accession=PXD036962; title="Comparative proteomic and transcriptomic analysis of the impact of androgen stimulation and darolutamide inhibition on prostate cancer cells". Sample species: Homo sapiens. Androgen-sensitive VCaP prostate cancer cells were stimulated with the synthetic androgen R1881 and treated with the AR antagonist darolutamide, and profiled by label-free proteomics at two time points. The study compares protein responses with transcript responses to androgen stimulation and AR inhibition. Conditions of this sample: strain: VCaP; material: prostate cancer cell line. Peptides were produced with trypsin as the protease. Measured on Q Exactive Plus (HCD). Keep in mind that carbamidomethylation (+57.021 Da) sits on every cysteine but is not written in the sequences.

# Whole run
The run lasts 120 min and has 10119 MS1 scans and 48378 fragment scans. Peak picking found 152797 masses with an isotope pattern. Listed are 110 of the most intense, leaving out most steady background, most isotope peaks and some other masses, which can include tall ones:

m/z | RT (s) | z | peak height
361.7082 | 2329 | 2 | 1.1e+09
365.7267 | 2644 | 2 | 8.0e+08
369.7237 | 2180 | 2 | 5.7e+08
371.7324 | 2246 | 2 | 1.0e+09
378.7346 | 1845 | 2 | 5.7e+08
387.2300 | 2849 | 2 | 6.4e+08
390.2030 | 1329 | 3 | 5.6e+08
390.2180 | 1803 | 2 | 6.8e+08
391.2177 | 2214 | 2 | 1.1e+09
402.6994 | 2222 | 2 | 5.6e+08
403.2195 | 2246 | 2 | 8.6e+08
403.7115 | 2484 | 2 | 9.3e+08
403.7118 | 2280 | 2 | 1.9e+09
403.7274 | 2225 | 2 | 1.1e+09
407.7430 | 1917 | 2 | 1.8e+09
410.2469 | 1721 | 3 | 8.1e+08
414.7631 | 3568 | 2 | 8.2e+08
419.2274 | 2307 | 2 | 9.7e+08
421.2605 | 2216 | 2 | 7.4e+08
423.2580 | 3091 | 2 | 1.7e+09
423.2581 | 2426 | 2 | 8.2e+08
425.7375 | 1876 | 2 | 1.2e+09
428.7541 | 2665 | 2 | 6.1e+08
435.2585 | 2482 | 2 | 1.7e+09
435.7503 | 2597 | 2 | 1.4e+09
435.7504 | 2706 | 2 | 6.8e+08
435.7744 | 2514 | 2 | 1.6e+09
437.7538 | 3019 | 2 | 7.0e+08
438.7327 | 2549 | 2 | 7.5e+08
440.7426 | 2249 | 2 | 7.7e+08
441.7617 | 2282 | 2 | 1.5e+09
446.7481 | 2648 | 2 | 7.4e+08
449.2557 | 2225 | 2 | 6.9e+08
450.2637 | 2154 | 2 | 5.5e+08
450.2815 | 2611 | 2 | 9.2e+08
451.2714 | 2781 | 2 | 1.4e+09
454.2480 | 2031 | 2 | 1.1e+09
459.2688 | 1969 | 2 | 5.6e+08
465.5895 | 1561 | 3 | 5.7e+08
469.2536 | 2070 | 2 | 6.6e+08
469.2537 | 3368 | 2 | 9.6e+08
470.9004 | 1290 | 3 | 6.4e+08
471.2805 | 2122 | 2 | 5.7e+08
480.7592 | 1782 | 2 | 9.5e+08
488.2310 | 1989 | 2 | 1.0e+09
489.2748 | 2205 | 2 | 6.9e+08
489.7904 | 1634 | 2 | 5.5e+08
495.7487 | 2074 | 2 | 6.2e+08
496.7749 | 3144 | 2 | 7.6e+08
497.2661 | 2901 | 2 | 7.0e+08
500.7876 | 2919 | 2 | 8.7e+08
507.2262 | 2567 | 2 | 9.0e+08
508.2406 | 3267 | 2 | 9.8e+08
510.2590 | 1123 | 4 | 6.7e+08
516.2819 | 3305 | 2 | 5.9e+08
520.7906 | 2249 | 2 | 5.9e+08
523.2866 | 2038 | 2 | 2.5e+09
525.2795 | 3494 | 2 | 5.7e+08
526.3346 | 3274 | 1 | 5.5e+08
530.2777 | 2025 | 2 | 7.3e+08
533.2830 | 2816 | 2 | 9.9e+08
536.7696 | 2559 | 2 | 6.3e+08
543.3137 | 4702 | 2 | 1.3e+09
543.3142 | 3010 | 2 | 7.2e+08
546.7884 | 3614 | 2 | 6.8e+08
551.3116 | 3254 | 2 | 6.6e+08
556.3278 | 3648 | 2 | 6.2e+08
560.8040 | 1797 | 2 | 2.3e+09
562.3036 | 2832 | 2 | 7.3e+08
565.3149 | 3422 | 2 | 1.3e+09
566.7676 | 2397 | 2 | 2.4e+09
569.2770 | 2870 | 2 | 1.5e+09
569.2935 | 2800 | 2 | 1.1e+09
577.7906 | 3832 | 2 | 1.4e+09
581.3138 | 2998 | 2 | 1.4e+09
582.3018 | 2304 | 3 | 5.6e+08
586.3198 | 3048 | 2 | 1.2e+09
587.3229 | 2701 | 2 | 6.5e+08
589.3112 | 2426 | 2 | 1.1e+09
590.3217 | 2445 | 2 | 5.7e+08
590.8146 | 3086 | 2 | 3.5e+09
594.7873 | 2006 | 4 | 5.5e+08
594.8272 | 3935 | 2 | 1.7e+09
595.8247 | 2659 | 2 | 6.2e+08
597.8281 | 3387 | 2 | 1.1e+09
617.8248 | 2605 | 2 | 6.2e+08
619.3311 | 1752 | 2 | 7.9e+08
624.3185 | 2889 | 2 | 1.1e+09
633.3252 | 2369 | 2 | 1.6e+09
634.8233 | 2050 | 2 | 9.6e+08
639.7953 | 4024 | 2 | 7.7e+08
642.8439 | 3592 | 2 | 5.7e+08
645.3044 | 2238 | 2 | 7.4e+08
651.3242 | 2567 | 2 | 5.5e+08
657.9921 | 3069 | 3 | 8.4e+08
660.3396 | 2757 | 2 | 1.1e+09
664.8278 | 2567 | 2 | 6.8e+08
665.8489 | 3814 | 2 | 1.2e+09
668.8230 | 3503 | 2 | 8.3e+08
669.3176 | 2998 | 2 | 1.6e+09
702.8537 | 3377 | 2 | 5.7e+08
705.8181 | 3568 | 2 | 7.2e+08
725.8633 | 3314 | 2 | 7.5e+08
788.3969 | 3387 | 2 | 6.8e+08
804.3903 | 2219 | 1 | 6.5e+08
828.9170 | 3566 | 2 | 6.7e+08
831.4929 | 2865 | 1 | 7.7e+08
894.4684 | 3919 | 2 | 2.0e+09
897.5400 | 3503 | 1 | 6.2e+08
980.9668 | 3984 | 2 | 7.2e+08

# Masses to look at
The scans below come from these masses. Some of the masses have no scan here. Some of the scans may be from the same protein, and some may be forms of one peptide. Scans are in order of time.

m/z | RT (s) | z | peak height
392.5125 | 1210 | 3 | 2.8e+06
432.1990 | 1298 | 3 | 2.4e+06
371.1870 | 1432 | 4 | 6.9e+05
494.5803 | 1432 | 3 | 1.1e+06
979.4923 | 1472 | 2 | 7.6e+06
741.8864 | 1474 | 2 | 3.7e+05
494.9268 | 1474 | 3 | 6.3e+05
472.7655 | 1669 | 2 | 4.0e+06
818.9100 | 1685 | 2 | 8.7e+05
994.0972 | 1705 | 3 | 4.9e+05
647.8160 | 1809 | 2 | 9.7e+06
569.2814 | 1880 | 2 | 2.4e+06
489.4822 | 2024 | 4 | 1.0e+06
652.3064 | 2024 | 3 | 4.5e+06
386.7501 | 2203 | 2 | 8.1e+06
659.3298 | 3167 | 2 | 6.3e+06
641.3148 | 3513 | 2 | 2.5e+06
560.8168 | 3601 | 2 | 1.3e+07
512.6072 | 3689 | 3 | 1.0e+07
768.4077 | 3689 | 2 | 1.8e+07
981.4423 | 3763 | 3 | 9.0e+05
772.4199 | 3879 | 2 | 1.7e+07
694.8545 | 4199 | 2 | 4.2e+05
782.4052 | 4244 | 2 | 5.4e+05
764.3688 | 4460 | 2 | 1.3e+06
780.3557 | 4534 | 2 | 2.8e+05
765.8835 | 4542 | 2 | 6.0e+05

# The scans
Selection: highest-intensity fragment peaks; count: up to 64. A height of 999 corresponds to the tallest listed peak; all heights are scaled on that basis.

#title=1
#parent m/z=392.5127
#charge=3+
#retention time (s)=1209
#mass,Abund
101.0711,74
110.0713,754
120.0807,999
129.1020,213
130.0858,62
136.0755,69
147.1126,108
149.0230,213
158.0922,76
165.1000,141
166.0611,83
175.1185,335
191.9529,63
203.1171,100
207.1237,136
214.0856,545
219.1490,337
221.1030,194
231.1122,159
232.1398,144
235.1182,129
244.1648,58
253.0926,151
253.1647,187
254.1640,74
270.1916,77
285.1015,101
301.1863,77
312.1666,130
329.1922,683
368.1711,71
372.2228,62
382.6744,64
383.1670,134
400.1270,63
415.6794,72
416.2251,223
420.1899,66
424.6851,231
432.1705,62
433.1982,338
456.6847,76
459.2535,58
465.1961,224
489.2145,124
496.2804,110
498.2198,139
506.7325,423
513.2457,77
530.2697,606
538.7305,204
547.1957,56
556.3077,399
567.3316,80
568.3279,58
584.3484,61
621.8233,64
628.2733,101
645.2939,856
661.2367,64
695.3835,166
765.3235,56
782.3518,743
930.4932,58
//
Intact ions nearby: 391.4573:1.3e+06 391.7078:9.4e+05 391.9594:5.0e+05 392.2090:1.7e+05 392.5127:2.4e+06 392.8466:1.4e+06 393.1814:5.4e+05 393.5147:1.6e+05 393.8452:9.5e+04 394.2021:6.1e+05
Peptide candidates:
1. VFM(ox)HDNSPGR	firm, 99%
Protein: Serine/threonine-protein kinase mTOR (MTOR, P42345)
Ion assignments:
175.1185: y1
232.1398: y2
329.1922: y3
165.1000: y3²⁺
416.2251: y4
530.2697: y5
645.2939: y6
782.3518: y7
465.1961: y8²⁺
538.7305: y9²⁺
158.0922: y1-NH3
312.1666: y3-NH3
513.2457: y5-NH3
628.2733: y6-NH3
765.3235: y7-NH3
382.6744: y7-H2O²⁺
383.1670: y7-NH3²⁺
433.1982: y8-CH4SO²⁺
456.6847: y8-NH3²⁺
506.7325: y9-CH4SO²⁺
219.1490: a2
253.0926: internal-HD
285.1015: internal-M(ox)H
400.1270: internal-M(ox)HD
432.1705: internal-FM(ox)H
547.1957: internal-FM(ox)HD
110.0713: H immonium
120.0807: F immonium

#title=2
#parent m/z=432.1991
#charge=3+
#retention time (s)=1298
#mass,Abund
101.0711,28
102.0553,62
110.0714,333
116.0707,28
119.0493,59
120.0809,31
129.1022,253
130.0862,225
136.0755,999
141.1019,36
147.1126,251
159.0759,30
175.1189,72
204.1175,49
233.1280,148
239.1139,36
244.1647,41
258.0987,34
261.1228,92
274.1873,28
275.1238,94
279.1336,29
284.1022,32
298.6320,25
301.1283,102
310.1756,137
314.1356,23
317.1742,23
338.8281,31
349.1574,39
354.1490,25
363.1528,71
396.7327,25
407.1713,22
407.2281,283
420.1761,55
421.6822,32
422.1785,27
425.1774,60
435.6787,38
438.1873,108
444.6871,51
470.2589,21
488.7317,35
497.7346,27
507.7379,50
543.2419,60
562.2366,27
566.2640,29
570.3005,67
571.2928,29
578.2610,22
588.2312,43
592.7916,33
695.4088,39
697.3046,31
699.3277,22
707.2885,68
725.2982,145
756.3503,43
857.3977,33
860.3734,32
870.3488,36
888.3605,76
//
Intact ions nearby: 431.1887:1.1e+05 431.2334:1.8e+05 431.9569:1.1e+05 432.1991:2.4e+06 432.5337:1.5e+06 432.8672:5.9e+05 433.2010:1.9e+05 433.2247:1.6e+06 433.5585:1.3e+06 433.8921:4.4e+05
Peptide candidates:
1. YHHTGEYPYK	firm, 99%
Protein: Zinc finger protein 574 (ZNF574, Q6ZN55)
Ion assignments:
147.1126: y1
310.1756: y2
407.2281: y3
204.1175: y3²⁺
699.3277: y5
756.3503: y6
857.3977: y7
497.7346: y8²⁺
566.2640: y9²⁺
301.1283: b2
438.1873: b3
298.6320: b5²⁺
725.2982: b6
363.1528: b6²⁺
888.3605: b7
444.6871: b7²⁺
129.1022: y1-H2O
130.0862: y1-NH3
488.7317: y8-H2O²⁺
420.1761: b3-H2O
707.2885: b6-H2O
354.1490: b6-H2O²⁺
870.3488: b7-H2O
435.6787: b7-H2O²⁺
697.3046: a6
159.0759: internal-TG
233.1280: internal-YP-CO
239.1139: internal-HT
261.1228: internal-YP
275.1238: internal-HH
425.1774: internal-HTGE
102.0553: E immonium
110.0714: H immonium
136.0755: Y immonium

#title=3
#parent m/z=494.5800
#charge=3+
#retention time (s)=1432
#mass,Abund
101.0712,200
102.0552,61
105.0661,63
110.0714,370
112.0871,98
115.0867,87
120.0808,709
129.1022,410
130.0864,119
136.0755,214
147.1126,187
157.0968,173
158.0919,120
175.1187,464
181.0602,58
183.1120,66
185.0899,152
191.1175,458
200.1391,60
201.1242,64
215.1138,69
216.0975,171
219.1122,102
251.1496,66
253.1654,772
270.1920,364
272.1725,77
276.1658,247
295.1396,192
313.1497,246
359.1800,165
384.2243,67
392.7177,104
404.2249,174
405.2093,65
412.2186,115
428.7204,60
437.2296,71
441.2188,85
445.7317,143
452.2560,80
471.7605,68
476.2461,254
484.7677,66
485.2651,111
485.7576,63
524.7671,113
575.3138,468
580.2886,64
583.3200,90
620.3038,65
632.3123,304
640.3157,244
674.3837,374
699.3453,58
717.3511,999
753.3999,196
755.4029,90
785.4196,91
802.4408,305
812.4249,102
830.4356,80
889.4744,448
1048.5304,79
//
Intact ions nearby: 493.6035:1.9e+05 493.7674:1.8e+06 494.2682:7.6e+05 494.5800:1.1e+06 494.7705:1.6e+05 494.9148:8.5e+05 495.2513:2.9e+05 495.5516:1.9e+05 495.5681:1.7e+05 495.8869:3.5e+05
Peptide candidates:
1. AFSQSAHLAQHER	firm, 99%
Protein: Zinc finger protein 667 (ZNF667, Q5HYK9)
Ion assignments:
175.1187: y1
441.2188: y3
640.3157: y5
753.3999: y6
445.7317: y7²⁺
1048.5304: y9
524.7671: y9²⁺
632.3123: y11²⁺
219.1122: b2
158.0919: y1-NH3
580.2886: y10-NH3²⁺
191.1175: a2
101.0712: Q immonium
102.0552: E immonium
110.0714: H immonium
112.0871: R-NH3 immonium
120.0808: F immonium

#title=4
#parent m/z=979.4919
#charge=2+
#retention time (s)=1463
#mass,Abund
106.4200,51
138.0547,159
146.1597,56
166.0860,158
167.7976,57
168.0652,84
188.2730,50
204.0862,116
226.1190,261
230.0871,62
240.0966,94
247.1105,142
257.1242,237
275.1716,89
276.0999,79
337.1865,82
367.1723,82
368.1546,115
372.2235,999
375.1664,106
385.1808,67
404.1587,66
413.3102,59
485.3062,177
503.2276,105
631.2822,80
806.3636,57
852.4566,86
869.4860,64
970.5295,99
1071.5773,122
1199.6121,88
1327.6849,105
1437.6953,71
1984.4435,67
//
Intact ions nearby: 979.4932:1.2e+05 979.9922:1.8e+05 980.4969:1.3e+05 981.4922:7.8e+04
Peptide candidates:
1. VM(ox)QQQQQTTQQQLPQK	firm, 99%
Protein: Splicing factor 3A subunit 1 (SF3A1, Q15459)
Ion assignments:
275.1716: y2
372.2235: y3
485.3062: y4
869.4860: y7
970.5295: y8
1071.5773: y9
1327.6849: y11
247.1105: b2
375.1664: b3
503.2276: b4
631.2822: b5
852.4566: y7-NH3
226.1190: internal-PQ
257.1242: internal-QQ
276.0999: internal-M(ox)Q
385.1808: internal-QQQ
404.1587: internal-M(ox)QQ

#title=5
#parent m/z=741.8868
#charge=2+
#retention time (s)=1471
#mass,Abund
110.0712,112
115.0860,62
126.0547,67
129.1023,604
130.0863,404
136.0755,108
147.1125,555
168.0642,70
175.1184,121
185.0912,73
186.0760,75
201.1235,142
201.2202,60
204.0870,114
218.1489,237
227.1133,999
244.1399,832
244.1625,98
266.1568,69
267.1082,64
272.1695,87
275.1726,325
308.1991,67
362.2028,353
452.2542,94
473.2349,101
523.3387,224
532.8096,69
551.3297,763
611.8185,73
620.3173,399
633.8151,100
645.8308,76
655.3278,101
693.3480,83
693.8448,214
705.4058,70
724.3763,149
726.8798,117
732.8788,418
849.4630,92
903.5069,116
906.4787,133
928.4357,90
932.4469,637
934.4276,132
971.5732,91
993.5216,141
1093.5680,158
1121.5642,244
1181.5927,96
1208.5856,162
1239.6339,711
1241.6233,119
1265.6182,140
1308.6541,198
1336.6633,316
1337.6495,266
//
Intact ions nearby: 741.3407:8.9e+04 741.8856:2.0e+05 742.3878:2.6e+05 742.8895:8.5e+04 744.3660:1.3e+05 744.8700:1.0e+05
Peptide candidates:
1. SRPPLPGSGGSQSGAK	firm, 99%
Protein: Protein phosphatase methylesterase 1 (PPME1, Q9Y570)
Ion assignments:
147.1125: y1
218.1489: y2
275.1726: y3
362.2028: y4
932.4469: y11
1239.6339: y14
620.3173: y14²⁺
244.1399: b2
551.3297: b5
705.4058: b7
849.4630: b9
906.4787: b10
993.5216: b11
1121.5642: b12
1208.5856: b13
1265.6182: b14
1336.6633: b15
129.1023: y1-H2O
130.0863: y1-NH3
201.1235: y2-NH3
473.2349: y5-NH3
611.8185: y14-NH3²⁺
227.1133: b2-NH3
523.3387: a5
1093.5680: a12
732.8788: precursor-H2O²⁺
308.1991: internal-PPL

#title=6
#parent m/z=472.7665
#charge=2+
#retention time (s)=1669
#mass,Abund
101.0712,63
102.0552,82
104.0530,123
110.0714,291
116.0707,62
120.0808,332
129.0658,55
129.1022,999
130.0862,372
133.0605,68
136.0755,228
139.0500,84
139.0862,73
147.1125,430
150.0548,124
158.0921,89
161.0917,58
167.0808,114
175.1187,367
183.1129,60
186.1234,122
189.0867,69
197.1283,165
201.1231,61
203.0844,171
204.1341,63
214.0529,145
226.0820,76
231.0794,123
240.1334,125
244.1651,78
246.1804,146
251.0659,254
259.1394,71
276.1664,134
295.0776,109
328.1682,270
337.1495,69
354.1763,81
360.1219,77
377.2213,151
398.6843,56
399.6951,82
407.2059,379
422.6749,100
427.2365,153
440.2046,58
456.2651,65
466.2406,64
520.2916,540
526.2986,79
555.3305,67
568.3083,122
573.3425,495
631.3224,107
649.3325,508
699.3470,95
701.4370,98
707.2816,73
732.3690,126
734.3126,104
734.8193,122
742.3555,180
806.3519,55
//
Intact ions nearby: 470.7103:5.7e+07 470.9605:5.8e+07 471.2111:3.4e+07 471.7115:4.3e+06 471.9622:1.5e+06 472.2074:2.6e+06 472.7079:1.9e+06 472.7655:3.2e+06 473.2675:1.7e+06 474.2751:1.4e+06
Peptide candidates:
1. (fo)-SQKPVMVK	good, 90%
Protein: Large ribosomal subunit protein eL28 (RPL28, P46779)
Ion assignments:
147.1125: y1
246.1804: y2
377.2213: y3
573.3425: y5
701.4370: y6
568.3083: b5
699.3470: b6
129.1022: y1-H2O
130.0862: y1-NH3
226.0820: b2-H2O
354.1763: b3-H2O
328.1682: internal-PVM
427.2365: internal-PVMV
456.2651: internal-KPVM
101.0712: Q immonium
104.0530: M immonium

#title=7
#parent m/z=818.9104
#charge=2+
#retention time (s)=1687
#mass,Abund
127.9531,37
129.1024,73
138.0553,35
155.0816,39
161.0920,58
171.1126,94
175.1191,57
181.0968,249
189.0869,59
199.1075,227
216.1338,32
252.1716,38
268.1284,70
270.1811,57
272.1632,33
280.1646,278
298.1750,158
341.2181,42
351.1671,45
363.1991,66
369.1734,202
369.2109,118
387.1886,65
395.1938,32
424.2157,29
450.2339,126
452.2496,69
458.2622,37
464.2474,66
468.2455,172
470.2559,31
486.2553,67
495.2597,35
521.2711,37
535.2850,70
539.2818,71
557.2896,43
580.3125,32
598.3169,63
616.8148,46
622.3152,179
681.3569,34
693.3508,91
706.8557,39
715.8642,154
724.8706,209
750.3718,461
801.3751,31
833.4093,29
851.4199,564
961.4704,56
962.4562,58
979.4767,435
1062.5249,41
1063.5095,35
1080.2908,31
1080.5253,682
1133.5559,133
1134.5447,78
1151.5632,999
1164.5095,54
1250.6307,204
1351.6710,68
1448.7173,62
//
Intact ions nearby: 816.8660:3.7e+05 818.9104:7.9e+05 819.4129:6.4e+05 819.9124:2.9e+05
Peptide candidates:
1. TSPTVATQTGASATSTR	firm, 99%
Protein: Protein FAM117B (FAM117B, Q6P1L5)
Ion assignments:
175.1191: y1
363.1991: y3
464.2474: y4
535.2850: y5
622.3152: y6
693.3508: y7
750.3718: y8
851.4199: y9
979.4767: y10
1080.5253: y11
1151.5632: y12
1250.6307: y13
1351.6710: y14
1448.7173: y15
724.8706: y15²⁺
189.0869: b2
387.1886: b4
486.2553: b5
557.2896: b6
833.4093: y9-H2O
961.4704: y10-H2O
962.4562: y10-NH3
1062.5249: y11-H2O
1063.5095: y11-NH3
1133.5559: y12-H2O
1134.5447: y12-NH3
616.8148: y13-H2O²⁺
715.8642: y15-H2O²⁺
268.1284: b3-H2O
369.1734: b4-H2O
468.2455: b5-H2O
539.2818: b6-H2O
161.0920: a2
458.2622: a5
171.1126: internal-VA
181.0968: internal-PT-H2O
199.1075: internal-PT
280.1646: internal-PTV-H2O
298.1750: internal-PTV
369.2109: internal-PTVA
598.3169: internal-PTVATQ

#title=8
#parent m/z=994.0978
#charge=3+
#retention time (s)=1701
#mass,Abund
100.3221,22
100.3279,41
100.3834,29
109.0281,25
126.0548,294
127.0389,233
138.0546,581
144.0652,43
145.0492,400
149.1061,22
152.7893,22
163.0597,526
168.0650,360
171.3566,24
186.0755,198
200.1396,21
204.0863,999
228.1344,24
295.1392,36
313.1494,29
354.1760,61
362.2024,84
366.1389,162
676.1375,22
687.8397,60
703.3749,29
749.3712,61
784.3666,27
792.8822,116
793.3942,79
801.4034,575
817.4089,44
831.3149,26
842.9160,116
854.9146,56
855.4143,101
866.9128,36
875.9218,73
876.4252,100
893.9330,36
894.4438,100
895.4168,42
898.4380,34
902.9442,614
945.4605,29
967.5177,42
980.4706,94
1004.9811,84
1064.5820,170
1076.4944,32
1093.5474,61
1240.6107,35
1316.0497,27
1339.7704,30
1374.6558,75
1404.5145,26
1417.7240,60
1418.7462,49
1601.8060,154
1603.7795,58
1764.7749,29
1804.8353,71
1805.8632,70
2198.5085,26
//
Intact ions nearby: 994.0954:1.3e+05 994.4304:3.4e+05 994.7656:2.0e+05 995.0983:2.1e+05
Peptide candidates:
1. NISGHIYNQNVSQK plus an N-glycan of composition HexNAc2Hex6 (+1378.476 Da), site not determined	good, 90%
Protein: Proton-transporting V-type ATPase complex assembly regulator TMEM9 (TMEM9, Q9P0T7)
Ion assignments:
362.2024: y3
703.3749: y6
817.4089: y7
980.4706: y8
1093.5474: y9
1374.6558: y12
687.8397: y12²⁺
228.1344: b2
1240.6107: b11
354.1760: b4-H2O
200.1396: a2
138.0546: HexNAc fragment
144.0652: HexNAc fragment
168.0650: HexNAc-2H2O
186.0755: HexNAc-H2O
204.0863: HexNAc
366.1389: HexHexNAc
801.4034: Y0²⁺
902.9442: Y1²⁺
1601.8060: Y0

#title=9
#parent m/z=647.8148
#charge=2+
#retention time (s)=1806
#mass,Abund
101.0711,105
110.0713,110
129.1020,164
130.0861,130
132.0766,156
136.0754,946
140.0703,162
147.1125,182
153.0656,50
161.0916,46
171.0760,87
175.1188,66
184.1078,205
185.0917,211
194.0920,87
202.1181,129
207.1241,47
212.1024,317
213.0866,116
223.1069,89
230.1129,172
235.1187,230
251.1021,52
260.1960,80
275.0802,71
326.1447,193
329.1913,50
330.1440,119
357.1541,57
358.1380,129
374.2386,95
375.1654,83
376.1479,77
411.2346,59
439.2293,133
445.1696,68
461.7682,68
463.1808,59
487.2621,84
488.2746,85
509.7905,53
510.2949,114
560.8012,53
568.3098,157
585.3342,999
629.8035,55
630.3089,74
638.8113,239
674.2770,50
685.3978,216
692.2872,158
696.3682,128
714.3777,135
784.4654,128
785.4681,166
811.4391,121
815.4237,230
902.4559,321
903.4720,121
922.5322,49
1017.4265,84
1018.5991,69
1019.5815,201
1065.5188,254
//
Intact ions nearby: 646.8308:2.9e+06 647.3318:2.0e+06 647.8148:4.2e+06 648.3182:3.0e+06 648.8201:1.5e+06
Peptide candidates:
1. QTYSTEPNNLK	firm, 99%
Protein: Large ribosomal subunit protein eL28 (RPL28, P46779)
Ion assignments:
147.1125: y1
260.1960: y2
374.2386: y3
585.3342: y5
714.3777: y6
815.4237: y7
902.4559: y8
1065.5188: y9
230.1129: b2
129.1020: y1-H2O
130.0861: y1-NH3
568.3098: y5-NH3
696.3682: y6-H2O
212.1024: b2-H2O
213.0866: b2-NH3
375.1654: b3-H2O
376.1479: b3-NH3
463.1808: b4-NH3
692.2872: b6-H2O
1017.4265: b9-H2O
101.0711: a1
202.1181: a2
638.8113: precursor-H2O²⁺
223.1069: internal-YS-CO
251.1021: internal-YS
326.1447: internal-PNN
439.2293: internal-PNNL
136.0754: Y immonium
Looks chimeric with: NCPHVVVGTPGR (2+), giving y1 175.1188, b2 275.0802, y3 329.1913, y5 487.2621, y7 685.3978, y8 784.4654

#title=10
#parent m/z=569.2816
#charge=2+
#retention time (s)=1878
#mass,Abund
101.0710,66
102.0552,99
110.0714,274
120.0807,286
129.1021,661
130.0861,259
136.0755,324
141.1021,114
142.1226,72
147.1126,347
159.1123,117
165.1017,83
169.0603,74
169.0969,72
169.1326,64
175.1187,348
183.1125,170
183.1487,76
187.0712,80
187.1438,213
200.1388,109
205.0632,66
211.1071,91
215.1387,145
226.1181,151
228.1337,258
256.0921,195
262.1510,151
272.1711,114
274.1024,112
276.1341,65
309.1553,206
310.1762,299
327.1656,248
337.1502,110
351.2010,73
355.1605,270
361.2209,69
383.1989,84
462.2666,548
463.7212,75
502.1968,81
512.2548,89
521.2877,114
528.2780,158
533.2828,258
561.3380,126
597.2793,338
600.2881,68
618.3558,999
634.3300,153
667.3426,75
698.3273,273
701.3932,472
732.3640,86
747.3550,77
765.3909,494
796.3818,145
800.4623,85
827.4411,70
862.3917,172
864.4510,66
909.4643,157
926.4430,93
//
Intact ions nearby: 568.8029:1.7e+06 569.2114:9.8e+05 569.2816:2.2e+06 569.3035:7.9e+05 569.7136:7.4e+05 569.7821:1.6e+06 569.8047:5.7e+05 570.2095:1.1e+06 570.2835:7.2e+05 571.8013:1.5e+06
Peptide candidates:
1. EGSVM(ox)GVTVSR	firm, 99%
Protein: Disco-interacting protein 2 homolog B (DIP2B, Q9P265)
Ion assignments:
175.1187: y1
262.1510: y2
361.2209: y3
462.2666: y4
561.3380: y5
618.3558: y6
765.3909: y7
383.1989: y7²⁺
864.4510: y8
187.0712: b2
274.1024: b3
701.3932: y7-CH4SO
351.2010: y7-CH4SO²⁺
800.4623: y8-CH4SO
169.0603: b2-H2O
256.0921: b3-H2O
355.1605: b4-H2O
502.1968: b5-H2O
102.0552: a1

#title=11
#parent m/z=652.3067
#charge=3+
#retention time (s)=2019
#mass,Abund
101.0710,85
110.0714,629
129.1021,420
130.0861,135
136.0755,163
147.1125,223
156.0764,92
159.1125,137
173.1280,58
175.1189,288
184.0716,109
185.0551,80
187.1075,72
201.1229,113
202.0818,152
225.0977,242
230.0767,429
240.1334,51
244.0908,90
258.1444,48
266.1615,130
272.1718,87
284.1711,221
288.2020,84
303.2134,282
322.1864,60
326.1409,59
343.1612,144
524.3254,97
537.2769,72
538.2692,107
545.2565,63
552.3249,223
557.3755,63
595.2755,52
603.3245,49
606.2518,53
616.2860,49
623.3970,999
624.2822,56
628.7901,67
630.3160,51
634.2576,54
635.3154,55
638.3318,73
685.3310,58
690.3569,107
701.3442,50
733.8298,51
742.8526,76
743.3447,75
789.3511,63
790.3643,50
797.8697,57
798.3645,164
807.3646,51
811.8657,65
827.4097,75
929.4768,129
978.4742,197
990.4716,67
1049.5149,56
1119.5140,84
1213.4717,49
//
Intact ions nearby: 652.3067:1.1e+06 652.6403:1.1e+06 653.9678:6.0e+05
Peptide candidates:
1. NDIQDLHEYHSGYVHK	firm, 99%
Protein: Probable helicase senataxin (SETX, Q7Z333)
Ion assignments:
147.1125: y1
284.1711: y2
603.3245: y5
690.3569: y6
827.4097: y7
990.4716: y8
1119.5140: y9
628.7901: y10²⁺
685.3310: y11²⁺
742.8526: y12²⁺
230.0767: b2
343.1612: b3
129.1021: y1-H2O
130.0861: y1-NH3
266.1615: y2-H2O
733.8298: y12-H2O²⁺
797.8697: y13-H2O²⁺
798.3645: y13-NH3²⁺
326.1409: b3-NH3
624.2822: b10-H2O²⁺
202.0818: a2
101.0710: Q immonium
110.0714: H immonium
136.0755: Y immonium

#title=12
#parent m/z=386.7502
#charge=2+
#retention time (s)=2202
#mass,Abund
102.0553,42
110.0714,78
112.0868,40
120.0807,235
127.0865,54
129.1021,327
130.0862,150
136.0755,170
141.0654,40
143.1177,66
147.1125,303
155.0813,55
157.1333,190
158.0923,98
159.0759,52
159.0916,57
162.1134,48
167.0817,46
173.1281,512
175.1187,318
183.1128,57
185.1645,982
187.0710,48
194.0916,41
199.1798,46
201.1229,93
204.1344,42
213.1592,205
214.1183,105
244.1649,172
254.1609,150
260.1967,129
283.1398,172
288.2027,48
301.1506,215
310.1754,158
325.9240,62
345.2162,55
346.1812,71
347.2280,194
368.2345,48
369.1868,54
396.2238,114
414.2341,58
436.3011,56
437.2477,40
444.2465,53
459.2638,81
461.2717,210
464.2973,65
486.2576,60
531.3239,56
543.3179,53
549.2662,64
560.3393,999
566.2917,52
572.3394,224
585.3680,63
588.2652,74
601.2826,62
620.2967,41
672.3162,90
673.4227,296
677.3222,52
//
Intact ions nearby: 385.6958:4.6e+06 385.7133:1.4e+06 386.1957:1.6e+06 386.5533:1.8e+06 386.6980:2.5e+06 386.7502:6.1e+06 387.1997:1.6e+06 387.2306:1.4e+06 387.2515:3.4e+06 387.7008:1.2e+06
Peptide candidates:
1. VIVNSLK	good, 95%
Protein: Acid ceramidase (ASAH1, Q13510)
Ion assignments:
147.1125: y1
260.1967: y2
347.2280: y3
461.2717: y4
560.3393: y5
673.4227: y6
213.1592: b2
129.1021: y1-H2O
130.0862: y1-NH3
444.2465: y4-NH3
543.3179: y5-NH3
185.1645: a2
173.1281: internal-SL-CO
183.1128: internal-SL-H2O
201.1229: internal-SL
214.1183: internal-VN
283.1398: internal-VNS-H2O
301.1506: internal-VNS
414.2341: internal-IVNS

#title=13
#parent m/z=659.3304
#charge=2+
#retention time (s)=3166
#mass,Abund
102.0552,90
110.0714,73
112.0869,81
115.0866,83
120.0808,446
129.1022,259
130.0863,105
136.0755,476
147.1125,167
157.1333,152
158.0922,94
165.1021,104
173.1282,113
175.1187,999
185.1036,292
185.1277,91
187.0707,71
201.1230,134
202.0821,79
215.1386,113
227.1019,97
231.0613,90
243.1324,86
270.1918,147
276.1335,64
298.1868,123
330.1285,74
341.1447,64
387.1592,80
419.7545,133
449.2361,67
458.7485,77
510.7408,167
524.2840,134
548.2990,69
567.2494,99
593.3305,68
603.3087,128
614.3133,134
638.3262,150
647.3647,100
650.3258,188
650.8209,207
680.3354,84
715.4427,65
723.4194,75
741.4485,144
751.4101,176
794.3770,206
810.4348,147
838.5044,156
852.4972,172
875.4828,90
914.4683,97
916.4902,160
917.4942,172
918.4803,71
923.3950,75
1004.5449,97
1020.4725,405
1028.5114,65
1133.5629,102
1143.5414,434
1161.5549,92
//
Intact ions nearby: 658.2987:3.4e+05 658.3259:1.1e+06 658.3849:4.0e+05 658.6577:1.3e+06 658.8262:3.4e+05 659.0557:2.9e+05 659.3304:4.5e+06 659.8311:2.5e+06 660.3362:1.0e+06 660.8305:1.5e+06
Peptide candidates:
1. (fo)-RLPENLYNDR	good, 85%
Protein: Cytochrome b-c1 complex subunit 7 (UQCRB, P14927)
Ion assignments:
175.1187: y1
567.2494: y4
680.3354: y5
794.3770: y6
1020.4725: y8
510.7408: y8²⁺
1133.5629: y9
185.1036: b1
298.1868: b2
524.2840: b4
638.3262: b5
751.4101: b6
914.4683: b7
1028.5114: b8
1143.5414: b9
158.0922: y1-NH3
387.1592: y3-NH3
270.1918: a2
650.3258: precursor-H2O²⁺
650.8209: precursor-NH3²⁺
227.1019: internal-PE
341.1447: internal-PEN
102.0552: E immonium
112.0869: R-NH3 immonium
136.0755: Y immonium

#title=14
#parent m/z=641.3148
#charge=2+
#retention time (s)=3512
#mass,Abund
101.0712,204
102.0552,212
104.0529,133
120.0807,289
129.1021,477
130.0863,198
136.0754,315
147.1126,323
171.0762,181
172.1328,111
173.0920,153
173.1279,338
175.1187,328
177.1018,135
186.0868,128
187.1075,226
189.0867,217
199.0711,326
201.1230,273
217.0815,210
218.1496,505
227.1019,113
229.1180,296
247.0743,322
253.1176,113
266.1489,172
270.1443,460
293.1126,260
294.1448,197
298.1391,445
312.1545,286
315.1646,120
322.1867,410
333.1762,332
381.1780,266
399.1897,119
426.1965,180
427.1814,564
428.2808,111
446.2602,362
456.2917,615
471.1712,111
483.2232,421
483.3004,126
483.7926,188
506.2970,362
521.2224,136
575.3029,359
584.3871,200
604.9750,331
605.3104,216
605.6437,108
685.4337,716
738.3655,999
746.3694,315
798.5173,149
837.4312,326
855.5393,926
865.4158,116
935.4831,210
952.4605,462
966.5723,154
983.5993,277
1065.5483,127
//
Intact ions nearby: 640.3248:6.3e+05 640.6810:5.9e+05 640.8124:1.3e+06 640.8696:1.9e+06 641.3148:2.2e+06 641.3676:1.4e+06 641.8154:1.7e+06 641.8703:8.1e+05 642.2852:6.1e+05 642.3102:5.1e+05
Peptide candidates:
1. ESLDVYELDAK	firm, 99%
Protein: Acid ceramidase (ASAH1, Q13510)
Ion assignments:
147.1126: y1
218.1496: y2
333.1762: y3
446.2602: y4
575.3029: y5
738.3655: y6
837.4312: y7
952.4605: y8
1065.5483: y9
217.0815: b2
129.1021: y1-H2O
130.0863: y1-NH3
201.1230: y2-NH3
315.1646: y3-H2O
199.0711: b2-H2O
312.1545: b3-H2O
427.1814: b4-H2O
102.0552: a1
189.0867: a2
521.2224: internal-YELD
136.0754: Y immonium

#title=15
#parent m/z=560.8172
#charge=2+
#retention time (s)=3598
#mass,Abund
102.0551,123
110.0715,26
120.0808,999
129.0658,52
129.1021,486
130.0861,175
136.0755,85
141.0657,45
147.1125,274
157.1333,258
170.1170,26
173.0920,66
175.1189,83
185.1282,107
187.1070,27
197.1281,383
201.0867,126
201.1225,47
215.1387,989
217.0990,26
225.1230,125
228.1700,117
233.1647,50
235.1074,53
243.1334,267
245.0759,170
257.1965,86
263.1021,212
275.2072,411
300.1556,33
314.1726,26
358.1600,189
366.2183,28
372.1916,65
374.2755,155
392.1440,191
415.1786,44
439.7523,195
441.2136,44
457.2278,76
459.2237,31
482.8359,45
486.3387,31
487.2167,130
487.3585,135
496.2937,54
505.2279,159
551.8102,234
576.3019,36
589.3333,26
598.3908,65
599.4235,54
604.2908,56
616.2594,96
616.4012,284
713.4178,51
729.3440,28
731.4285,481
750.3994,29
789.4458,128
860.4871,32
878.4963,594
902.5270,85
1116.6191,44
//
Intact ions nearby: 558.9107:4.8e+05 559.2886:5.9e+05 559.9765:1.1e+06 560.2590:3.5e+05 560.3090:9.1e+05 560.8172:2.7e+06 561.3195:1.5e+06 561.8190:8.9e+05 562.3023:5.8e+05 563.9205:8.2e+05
Peptide candidates:
1. ELFDELVKK	firm, 99%
Protein: Adenosine kinase (ADK, P55263)
Ion assignments:
147.1125: y1
275.2072: y2
374.2755: y3
487.3585: y4
616.4012: y5
731.4285: y6
366.2183: y6²⁺
878.4963: y7
439.7523: y7²⁺
496.2937: y8²⁺
243.1334: b2
505.2279: b4
129.1021: y1-H2O
130.0861: y1-NH3
257.1965: y2-H2O
598.3908: y5-H2O
713.4178: y6-H2O
860.4871: y7-H2O
225.1230: b2-H2O
372.1916: b3-H2O
487.2167: b4-H2O
616.2594: b5-H2O
729.3440: b6-H2O
102.0551: a1
215.1387: a2
551.8102: precursor-H2O²⁺
228.1700: internal-VK
235.1074: internal-FD-CO
245.0759: internal-DE
263.1021: internal-FD
358.1600: internal-DEL
392.1440: internal-FDE
457.2278: internal-DELV
120.0808: F immonium

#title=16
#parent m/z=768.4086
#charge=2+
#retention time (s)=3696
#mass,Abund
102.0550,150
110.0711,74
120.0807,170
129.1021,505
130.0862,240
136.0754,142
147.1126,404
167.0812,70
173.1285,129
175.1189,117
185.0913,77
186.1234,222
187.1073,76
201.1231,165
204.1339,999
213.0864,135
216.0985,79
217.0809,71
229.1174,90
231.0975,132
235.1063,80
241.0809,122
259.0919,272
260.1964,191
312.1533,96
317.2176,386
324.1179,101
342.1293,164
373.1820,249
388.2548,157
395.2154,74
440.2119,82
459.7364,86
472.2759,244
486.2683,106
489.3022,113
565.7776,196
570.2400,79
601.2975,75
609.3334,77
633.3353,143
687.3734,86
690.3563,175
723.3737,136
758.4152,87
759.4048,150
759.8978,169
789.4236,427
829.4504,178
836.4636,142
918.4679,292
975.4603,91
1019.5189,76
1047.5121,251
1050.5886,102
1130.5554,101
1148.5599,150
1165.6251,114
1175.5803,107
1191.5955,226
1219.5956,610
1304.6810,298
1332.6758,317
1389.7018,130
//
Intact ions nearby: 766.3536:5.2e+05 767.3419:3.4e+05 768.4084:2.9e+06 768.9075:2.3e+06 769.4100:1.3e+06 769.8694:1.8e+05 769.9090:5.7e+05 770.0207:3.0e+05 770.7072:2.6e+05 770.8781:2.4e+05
Peptide candidates:
1. RTDIFGVEETAIGK	firm, 99%
Protein: Splicing factor 3A subunit 1 (SF3A1, Q15459)
Ion assignments:
147.1126: y1
204.1339: y2
317.2176: y3
388.2548: y4
489.3022: y5
373.1820: b3
486.2683: b4
633.3353: b5
690.3563: b6
789.4236: b7
395.2154: b7²⁺
918.4679: b8
459.7364: b8²⁺
1047.5121: b9
1148.5599: b10
1219.5956: b11
1332.6758: b12
1389.7018: b13
129.1021: y1-H2O
130.0862: y1-NH3
186.1234: y2-H2O
187.1073: y2-NH3
472.2759: y5-NH3
1130.5554: b10-H2O
565.7776: b10-H2O²⁺
601.2975: b11-H2O²⁺
1019.5189: a9
1191.5955: a11
1304.6810: a12
759.4048: precursor-H2O²⁺
759.8978: precursor-NH3²⁺
201.1231: internal-DI-CO
213.0864: internal-ET-H2O
217.0809: internal-TD
229.1174: internal-DI
231.0975: internal-ET
241.0809: internal-EE-H2O
259.0919: internal-EE
102.0550: E immonium
120.0807: F immonium

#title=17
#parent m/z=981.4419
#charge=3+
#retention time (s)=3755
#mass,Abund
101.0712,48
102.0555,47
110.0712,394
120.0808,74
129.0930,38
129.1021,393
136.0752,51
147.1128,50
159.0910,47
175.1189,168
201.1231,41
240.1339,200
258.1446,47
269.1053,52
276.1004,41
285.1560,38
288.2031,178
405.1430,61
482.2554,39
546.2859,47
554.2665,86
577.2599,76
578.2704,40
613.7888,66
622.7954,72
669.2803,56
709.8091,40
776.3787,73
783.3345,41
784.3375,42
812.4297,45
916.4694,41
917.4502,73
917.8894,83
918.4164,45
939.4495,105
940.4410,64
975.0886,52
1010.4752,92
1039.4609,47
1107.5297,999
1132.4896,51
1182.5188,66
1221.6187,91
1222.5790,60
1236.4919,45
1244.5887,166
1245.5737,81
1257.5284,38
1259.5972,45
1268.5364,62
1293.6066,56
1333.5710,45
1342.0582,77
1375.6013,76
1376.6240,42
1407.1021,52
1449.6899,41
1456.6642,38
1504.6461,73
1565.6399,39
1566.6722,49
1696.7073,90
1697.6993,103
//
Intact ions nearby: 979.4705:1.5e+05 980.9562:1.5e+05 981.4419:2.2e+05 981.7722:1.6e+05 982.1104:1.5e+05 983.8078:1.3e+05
Peptide candidates: no peptide assigned
Part of the spectrum fits: KEFGDTGEGWETVEMHPAYTEEELR (3+), giving y1 175.1189, b2 258.1446, y2 288.2031, y4 546.2859, b5 577.2599, y6 776.3787, y8 1010.4752, y9 1107.5297, y10 1244.5887, b15 1696.7073

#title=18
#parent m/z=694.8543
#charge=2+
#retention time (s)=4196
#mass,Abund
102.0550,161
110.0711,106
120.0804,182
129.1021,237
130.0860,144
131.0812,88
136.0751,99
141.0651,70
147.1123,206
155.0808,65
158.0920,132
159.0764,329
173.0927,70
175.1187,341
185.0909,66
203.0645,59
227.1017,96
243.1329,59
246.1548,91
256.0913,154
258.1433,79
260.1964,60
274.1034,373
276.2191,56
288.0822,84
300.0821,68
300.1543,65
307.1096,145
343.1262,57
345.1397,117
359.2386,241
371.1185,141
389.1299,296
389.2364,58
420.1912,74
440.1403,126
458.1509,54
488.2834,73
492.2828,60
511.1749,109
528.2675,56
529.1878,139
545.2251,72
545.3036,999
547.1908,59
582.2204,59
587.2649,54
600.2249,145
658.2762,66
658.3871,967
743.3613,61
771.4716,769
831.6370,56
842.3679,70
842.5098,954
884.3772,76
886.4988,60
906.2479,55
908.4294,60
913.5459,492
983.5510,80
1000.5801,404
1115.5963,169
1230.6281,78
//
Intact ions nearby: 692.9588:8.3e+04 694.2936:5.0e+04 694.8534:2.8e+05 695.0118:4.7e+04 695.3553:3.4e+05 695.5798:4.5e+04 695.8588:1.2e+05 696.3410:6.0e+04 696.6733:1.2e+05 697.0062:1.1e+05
Peptide candidates:
1. TGDDSAALLGELAR	firm, 99%
Protein: Transmembrane protein 102 (TMEM102, Q8N9M5)
Ion assignments:
175.1187: y1
246.1548: y2
359.2386: y3
488.2834: y4
545.3036: y5
658.3871: y6
771.4716: y7
842.5098: y8
913.5459: y9
1000.5801: y10
1115.5963: y11
1230.6281: y12
159.0764: b2
274.1034: b3
389.1299: b4
158.0920: y1-NH3
983.5510: y10-NH3
492.2828: y10-NH3²⁺
141.0651: b2-H2O
256.0913: b3-H2O
371.1185: b4-H2O
458.1509: b5-H2O
529.1878: b6-H2O
600.2249: b7-H2O
131.0812: a2
203.0645: internal-DS
243.1329: internal-EL
288.0822: internal-GDD
300.1543: internal-LGE
345.1397: internal-DSAA
102.0550: E immonium

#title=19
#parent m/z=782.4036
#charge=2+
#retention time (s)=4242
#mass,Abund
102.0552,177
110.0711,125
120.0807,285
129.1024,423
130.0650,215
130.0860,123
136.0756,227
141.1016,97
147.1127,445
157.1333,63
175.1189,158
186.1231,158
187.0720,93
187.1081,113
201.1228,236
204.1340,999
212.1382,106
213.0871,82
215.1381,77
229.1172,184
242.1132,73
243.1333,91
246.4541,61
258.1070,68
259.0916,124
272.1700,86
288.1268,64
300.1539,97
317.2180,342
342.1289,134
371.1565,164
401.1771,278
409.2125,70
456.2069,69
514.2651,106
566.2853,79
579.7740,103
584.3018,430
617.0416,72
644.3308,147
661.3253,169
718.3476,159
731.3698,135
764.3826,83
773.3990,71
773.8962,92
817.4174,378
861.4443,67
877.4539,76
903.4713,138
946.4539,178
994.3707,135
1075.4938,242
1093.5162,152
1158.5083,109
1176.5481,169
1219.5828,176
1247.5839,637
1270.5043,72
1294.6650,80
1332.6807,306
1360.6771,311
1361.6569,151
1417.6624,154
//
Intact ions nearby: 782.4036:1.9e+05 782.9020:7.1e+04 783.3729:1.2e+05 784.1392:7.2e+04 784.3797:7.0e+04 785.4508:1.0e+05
Compared with scan 16, this peptide measures about 27.99 Da heavier. Recurring here: scan 16's y1, y2 and y3. Shifted by that mass: scan 16's b3 to 401.1771, b4 to 514.2651, b5 to 661.3253, b6 to 718.3476, b7 to 817.4174.
Peptide candidates:
1. (fo)-RTDIFGVEETAIGK	tentative, 55%
2. RT(fo)DIFGVEETAIGK	speculative, 15%
Protein: Splicing factor 3A subunit 1 (SF3A1, Q15459), if the peptide is right
Ion assignments for the first candidate:
147.1127: y1
204.1340: y2
317.2180: y3
903.4713: y9
401.1771: b3
514.2651: b4
661.3253: b5
718.3476: b6
817.4174: b7
409.2125: b7²⁺
946.4539: b8
1075.4938: b9
1176.5481: b10
1247.5839: b11
1360.6771: b12
129.1024: y1-H2O
130.0860: y1-NH3
186.1231: y2-H2O
187.1081: y2-NH3
579.7740: b10-H2O²⁺
1219.5828: a11
1332.6807: a12
773.3990: precursor-H2O²⁺
773.8962: precursor-NH3²⁺
201.1228: internal-DI-CO
229.1172: internal-DI
259.0916: internal-EE
102.0552: E immonium
120.0807: F immonium

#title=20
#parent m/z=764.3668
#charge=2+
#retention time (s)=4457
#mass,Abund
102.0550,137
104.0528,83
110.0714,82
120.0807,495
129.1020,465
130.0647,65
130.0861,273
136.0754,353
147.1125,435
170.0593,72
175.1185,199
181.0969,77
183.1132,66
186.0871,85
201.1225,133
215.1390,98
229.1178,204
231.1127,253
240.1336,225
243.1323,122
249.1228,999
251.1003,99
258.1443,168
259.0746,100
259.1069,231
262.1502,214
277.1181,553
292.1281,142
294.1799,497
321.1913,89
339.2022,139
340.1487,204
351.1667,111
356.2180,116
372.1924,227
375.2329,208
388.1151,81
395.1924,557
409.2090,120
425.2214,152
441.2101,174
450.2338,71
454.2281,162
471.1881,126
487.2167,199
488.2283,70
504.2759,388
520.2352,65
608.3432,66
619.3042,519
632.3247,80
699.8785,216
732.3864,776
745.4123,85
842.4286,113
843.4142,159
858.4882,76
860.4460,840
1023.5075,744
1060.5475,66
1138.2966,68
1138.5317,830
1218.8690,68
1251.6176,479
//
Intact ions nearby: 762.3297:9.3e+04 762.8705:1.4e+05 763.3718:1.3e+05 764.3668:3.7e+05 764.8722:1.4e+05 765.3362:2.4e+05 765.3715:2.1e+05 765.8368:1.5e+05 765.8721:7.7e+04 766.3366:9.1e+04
Peptide candidates:
1. EFLDYQLDELSR	firm, 99%
Protein: Probable helicase senataxin (SETX, Q7Z333)
Ion assignments:
175.1185: y1
262.1502: y2
375.2329: y3
504.2759: y4
619.3042: y5
732.3864: y6
860.4460: y7
1023.5075: y8
1138.5317: y9
1251.6176: y10
277.1181: b2
842.4286: y7-H2O
843.4142: y7-NH3
259.1069: b2-H2O
372.1924: b3-H2O
487.2167: b4-H2O
102.0550: a1
249.1228: a2
183.1132: internal-LS-H2O
201.1225: internal-LS
215.1390: internal-EL-CO
229.1178: internal-LD
243.1323: internal-EL
292.1281: internal-YQ
520.2352: internal-LDYQ
120.0807: F immonium
136.0754: Y immonium

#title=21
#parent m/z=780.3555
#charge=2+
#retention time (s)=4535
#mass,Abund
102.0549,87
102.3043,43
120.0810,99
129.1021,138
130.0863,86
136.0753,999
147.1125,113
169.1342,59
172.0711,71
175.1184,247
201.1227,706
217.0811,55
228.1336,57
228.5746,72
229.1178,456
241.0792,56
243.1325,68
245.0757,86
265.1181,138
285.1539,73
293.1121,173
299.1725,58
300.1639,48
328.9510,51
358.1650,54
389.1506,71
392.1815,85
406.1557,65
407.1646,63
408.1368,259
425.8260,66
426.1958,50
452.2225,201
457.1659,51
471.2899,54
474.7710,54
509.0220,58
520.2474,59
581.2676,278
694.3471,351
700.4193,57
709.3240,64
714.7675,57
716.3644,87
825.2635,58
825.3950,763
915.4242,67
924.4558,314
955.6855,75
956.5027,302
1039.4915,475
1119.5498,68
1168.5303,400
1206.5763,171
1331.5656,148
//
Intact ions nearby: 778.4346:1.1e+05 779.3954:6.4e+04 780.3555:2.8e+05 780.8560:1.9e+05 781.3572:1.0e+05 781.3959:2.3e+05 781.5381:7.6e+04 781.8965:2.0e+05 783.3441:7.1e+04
Peptide candidates:
1. DLYEDVMLENYR	firm, 99%
Protein: Zinc finger protein 667 (ZNF667, Q5HYK9)
Ion assignments:
175.1184: y1
452.2225: y3
581.2676: y4
694.3471: y5
825.3950: y6
924.4558: y7
1039.4915: y8
520.2474: y8²⁺
1168.5303: y9
229.1178: b2
392.1815: b3
201.1227: a2
217.0811: internal-ED-CO
243.1325: internal-LE
245.0757: internal-ED
265.1181: internal-YE-CO
293.1121: internal-YE
408.1368: internal-YED
102.0549: E immonium
136.0753: Y immonium

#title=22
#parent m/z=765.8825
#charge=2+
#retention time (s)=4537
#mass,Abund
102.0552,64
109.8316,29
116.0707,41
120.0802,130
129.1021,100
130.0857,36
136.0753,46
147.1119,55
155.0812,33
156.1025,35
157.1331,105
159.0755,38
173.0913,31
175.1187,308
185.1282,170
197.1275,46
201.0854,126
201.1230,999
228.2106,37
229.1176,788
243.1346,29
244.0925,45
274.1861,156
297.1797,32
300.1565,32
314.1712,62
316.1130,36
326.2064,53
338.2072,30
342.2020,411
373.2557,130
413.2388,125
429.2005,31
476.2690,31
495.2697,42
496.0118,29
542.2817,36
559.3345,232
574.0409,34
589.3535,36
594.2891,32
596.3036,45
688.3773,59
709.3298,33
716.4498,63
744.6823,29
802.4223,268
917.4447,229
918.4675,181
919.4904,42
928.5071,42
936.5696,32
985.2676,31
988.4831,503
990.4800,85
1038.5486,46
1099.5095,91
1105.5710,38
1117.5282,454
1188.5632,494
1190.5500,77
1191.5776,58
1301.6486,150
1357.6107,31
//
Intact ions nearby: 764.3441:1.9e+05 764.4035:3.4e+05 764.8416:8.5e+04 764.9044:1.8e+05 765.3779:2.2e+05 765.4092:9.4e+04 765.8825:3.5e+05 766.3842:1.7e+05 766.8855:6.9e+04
Peptide candidates:
1. DILAEADNEWVVR at M+1	firm, 99%
Protein: Serine/threonine-protein kinase LATS1 (LATS1, O95835)
Ion assignments:
175.1187: y1
274.1861: y2
373.2557: y3
559.3345: y4
688.3773: y5
802.4223: y6
917.4447: y7
988.4831: y8
1117.5282: y9
1188.5632: y10
1301.6486: y11
229.1176: b2
342.2020: b3
413.2388: b4
542.2817: b5
1099.5095: y9-H2O
201.1230: a2
157.1331: internal-LA-CO
173.0913: internal-AE-CO
185.1282: internal-LA
201.0854: internal-AE
244.0925: internal-NE
314.1712: internal-LAE
316.1130: internal-EAD
102.0552: E immonium

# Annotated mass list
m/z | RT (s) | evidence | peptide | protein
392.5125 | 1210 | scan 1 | VFM(ox)HDNSPGR | MTOR
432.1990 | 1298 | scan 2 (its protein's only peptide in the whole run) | YHHTGEYPYK | ZNF574 (rests on one peptide)
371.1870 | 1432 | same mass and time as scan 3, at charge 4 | AFSQSAHLAQHER | ZNF667
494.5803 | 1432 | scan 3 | AFSQSAHLAQHER | ZNF667
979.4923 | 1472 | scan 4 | VM(ox)QQQQQTTQQQLPQK | SF3A1
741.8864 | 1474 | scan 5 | SRPPLPGSGGSQSGAK | PPME1
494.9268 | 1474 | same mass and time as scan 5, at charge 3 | SRPPLPGSGGSQSGAK | PPME1
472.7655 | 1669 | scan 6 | (fo)-SQKPVMVK | RPL28
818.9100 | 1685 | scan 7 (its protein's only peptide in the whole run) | TSPTVATQTGASATSTR | FAM117B (rests on one peptide)
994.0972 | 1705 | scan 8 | NISGHIYNQNVSQK, carrying an N-glycan of composition HexNAc2Hex6 (+1378.476 Da) at an undetermined site | TMEM9
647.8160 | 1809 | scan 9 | QTYSTEPNNLK | RPL28
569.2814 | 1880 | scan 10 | EGSVM(ox)GVTVSR | DIP2B
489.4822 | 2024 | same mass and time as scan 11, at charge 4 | NDIQDLHEYHSGYVHK | SETX
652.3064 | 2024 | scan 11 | NDIQDLHEYHSGYVHK | SETX
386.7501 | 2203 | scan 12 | VIVNSLK | ASAH1
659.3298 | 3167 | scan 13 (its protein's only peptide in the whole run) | (fo)-RLPENLYNDR | UQCRB (rests on one peptide)
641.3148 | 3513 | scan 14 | ESLDVYELDAK | ASAH1
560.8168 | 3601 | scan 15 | ELFDELVKK | ADK
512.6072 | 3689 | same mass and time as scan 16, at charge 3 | RTDIFGVEETAIGK | SF3A1
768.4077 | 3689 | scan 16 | RTDIFGVEETAIGK | SF3A1
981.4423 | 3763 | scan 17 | unknown | -
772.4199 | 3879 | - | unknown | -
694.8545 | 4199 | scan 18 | TGDDSAALLGELAR | TMEM102
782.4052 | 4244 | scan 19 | (fo)-RTDIFGVEETAIGK (uncertain) | SF3A1, if the peptide is right
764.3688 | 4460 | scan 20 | EFLDYQLDELSR | SETX
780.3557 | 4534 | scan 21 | DLYEDVMLENYR | ZNF667
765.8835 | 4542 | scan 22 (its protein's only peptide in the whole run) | DILAEADNEWVVR at M+1 | LATS1 (rests on one peptide)

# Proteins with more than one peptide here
- Scans 3 and 21: 2 peptides of Zinc finger protein 667 (ZNF667, Q5HYK9). These scans cover residues 37-48 and 507-519 of its 610 residues.
- Scans 4 and 16: 2 peptides of Splicing factor 3A subunit 1 (SF3A1, Q15459). These scans cover residues 116-131 and 473-486 of its 793 residues. Scan 19 may belong here too.
- Scans 6 and 9: 2 peptides of Large ribosomal subunit protein eL28 (RPL28, P46779). These scans cover residues 23-33 and 120-127 of its 137 residues.
- Scans 11 and 20: 2 peptides of Probable helicase senataxin (SETX, Q7Z333). These scans cover residues 1828-1843 and 2085-2096 of its 2677 residues.
- Scans 12 and 14: 2 peptides of Acid ceramidase (ASAH1, Q13510). These scans cover residues 75-81 and 300-310 of its 395 residues.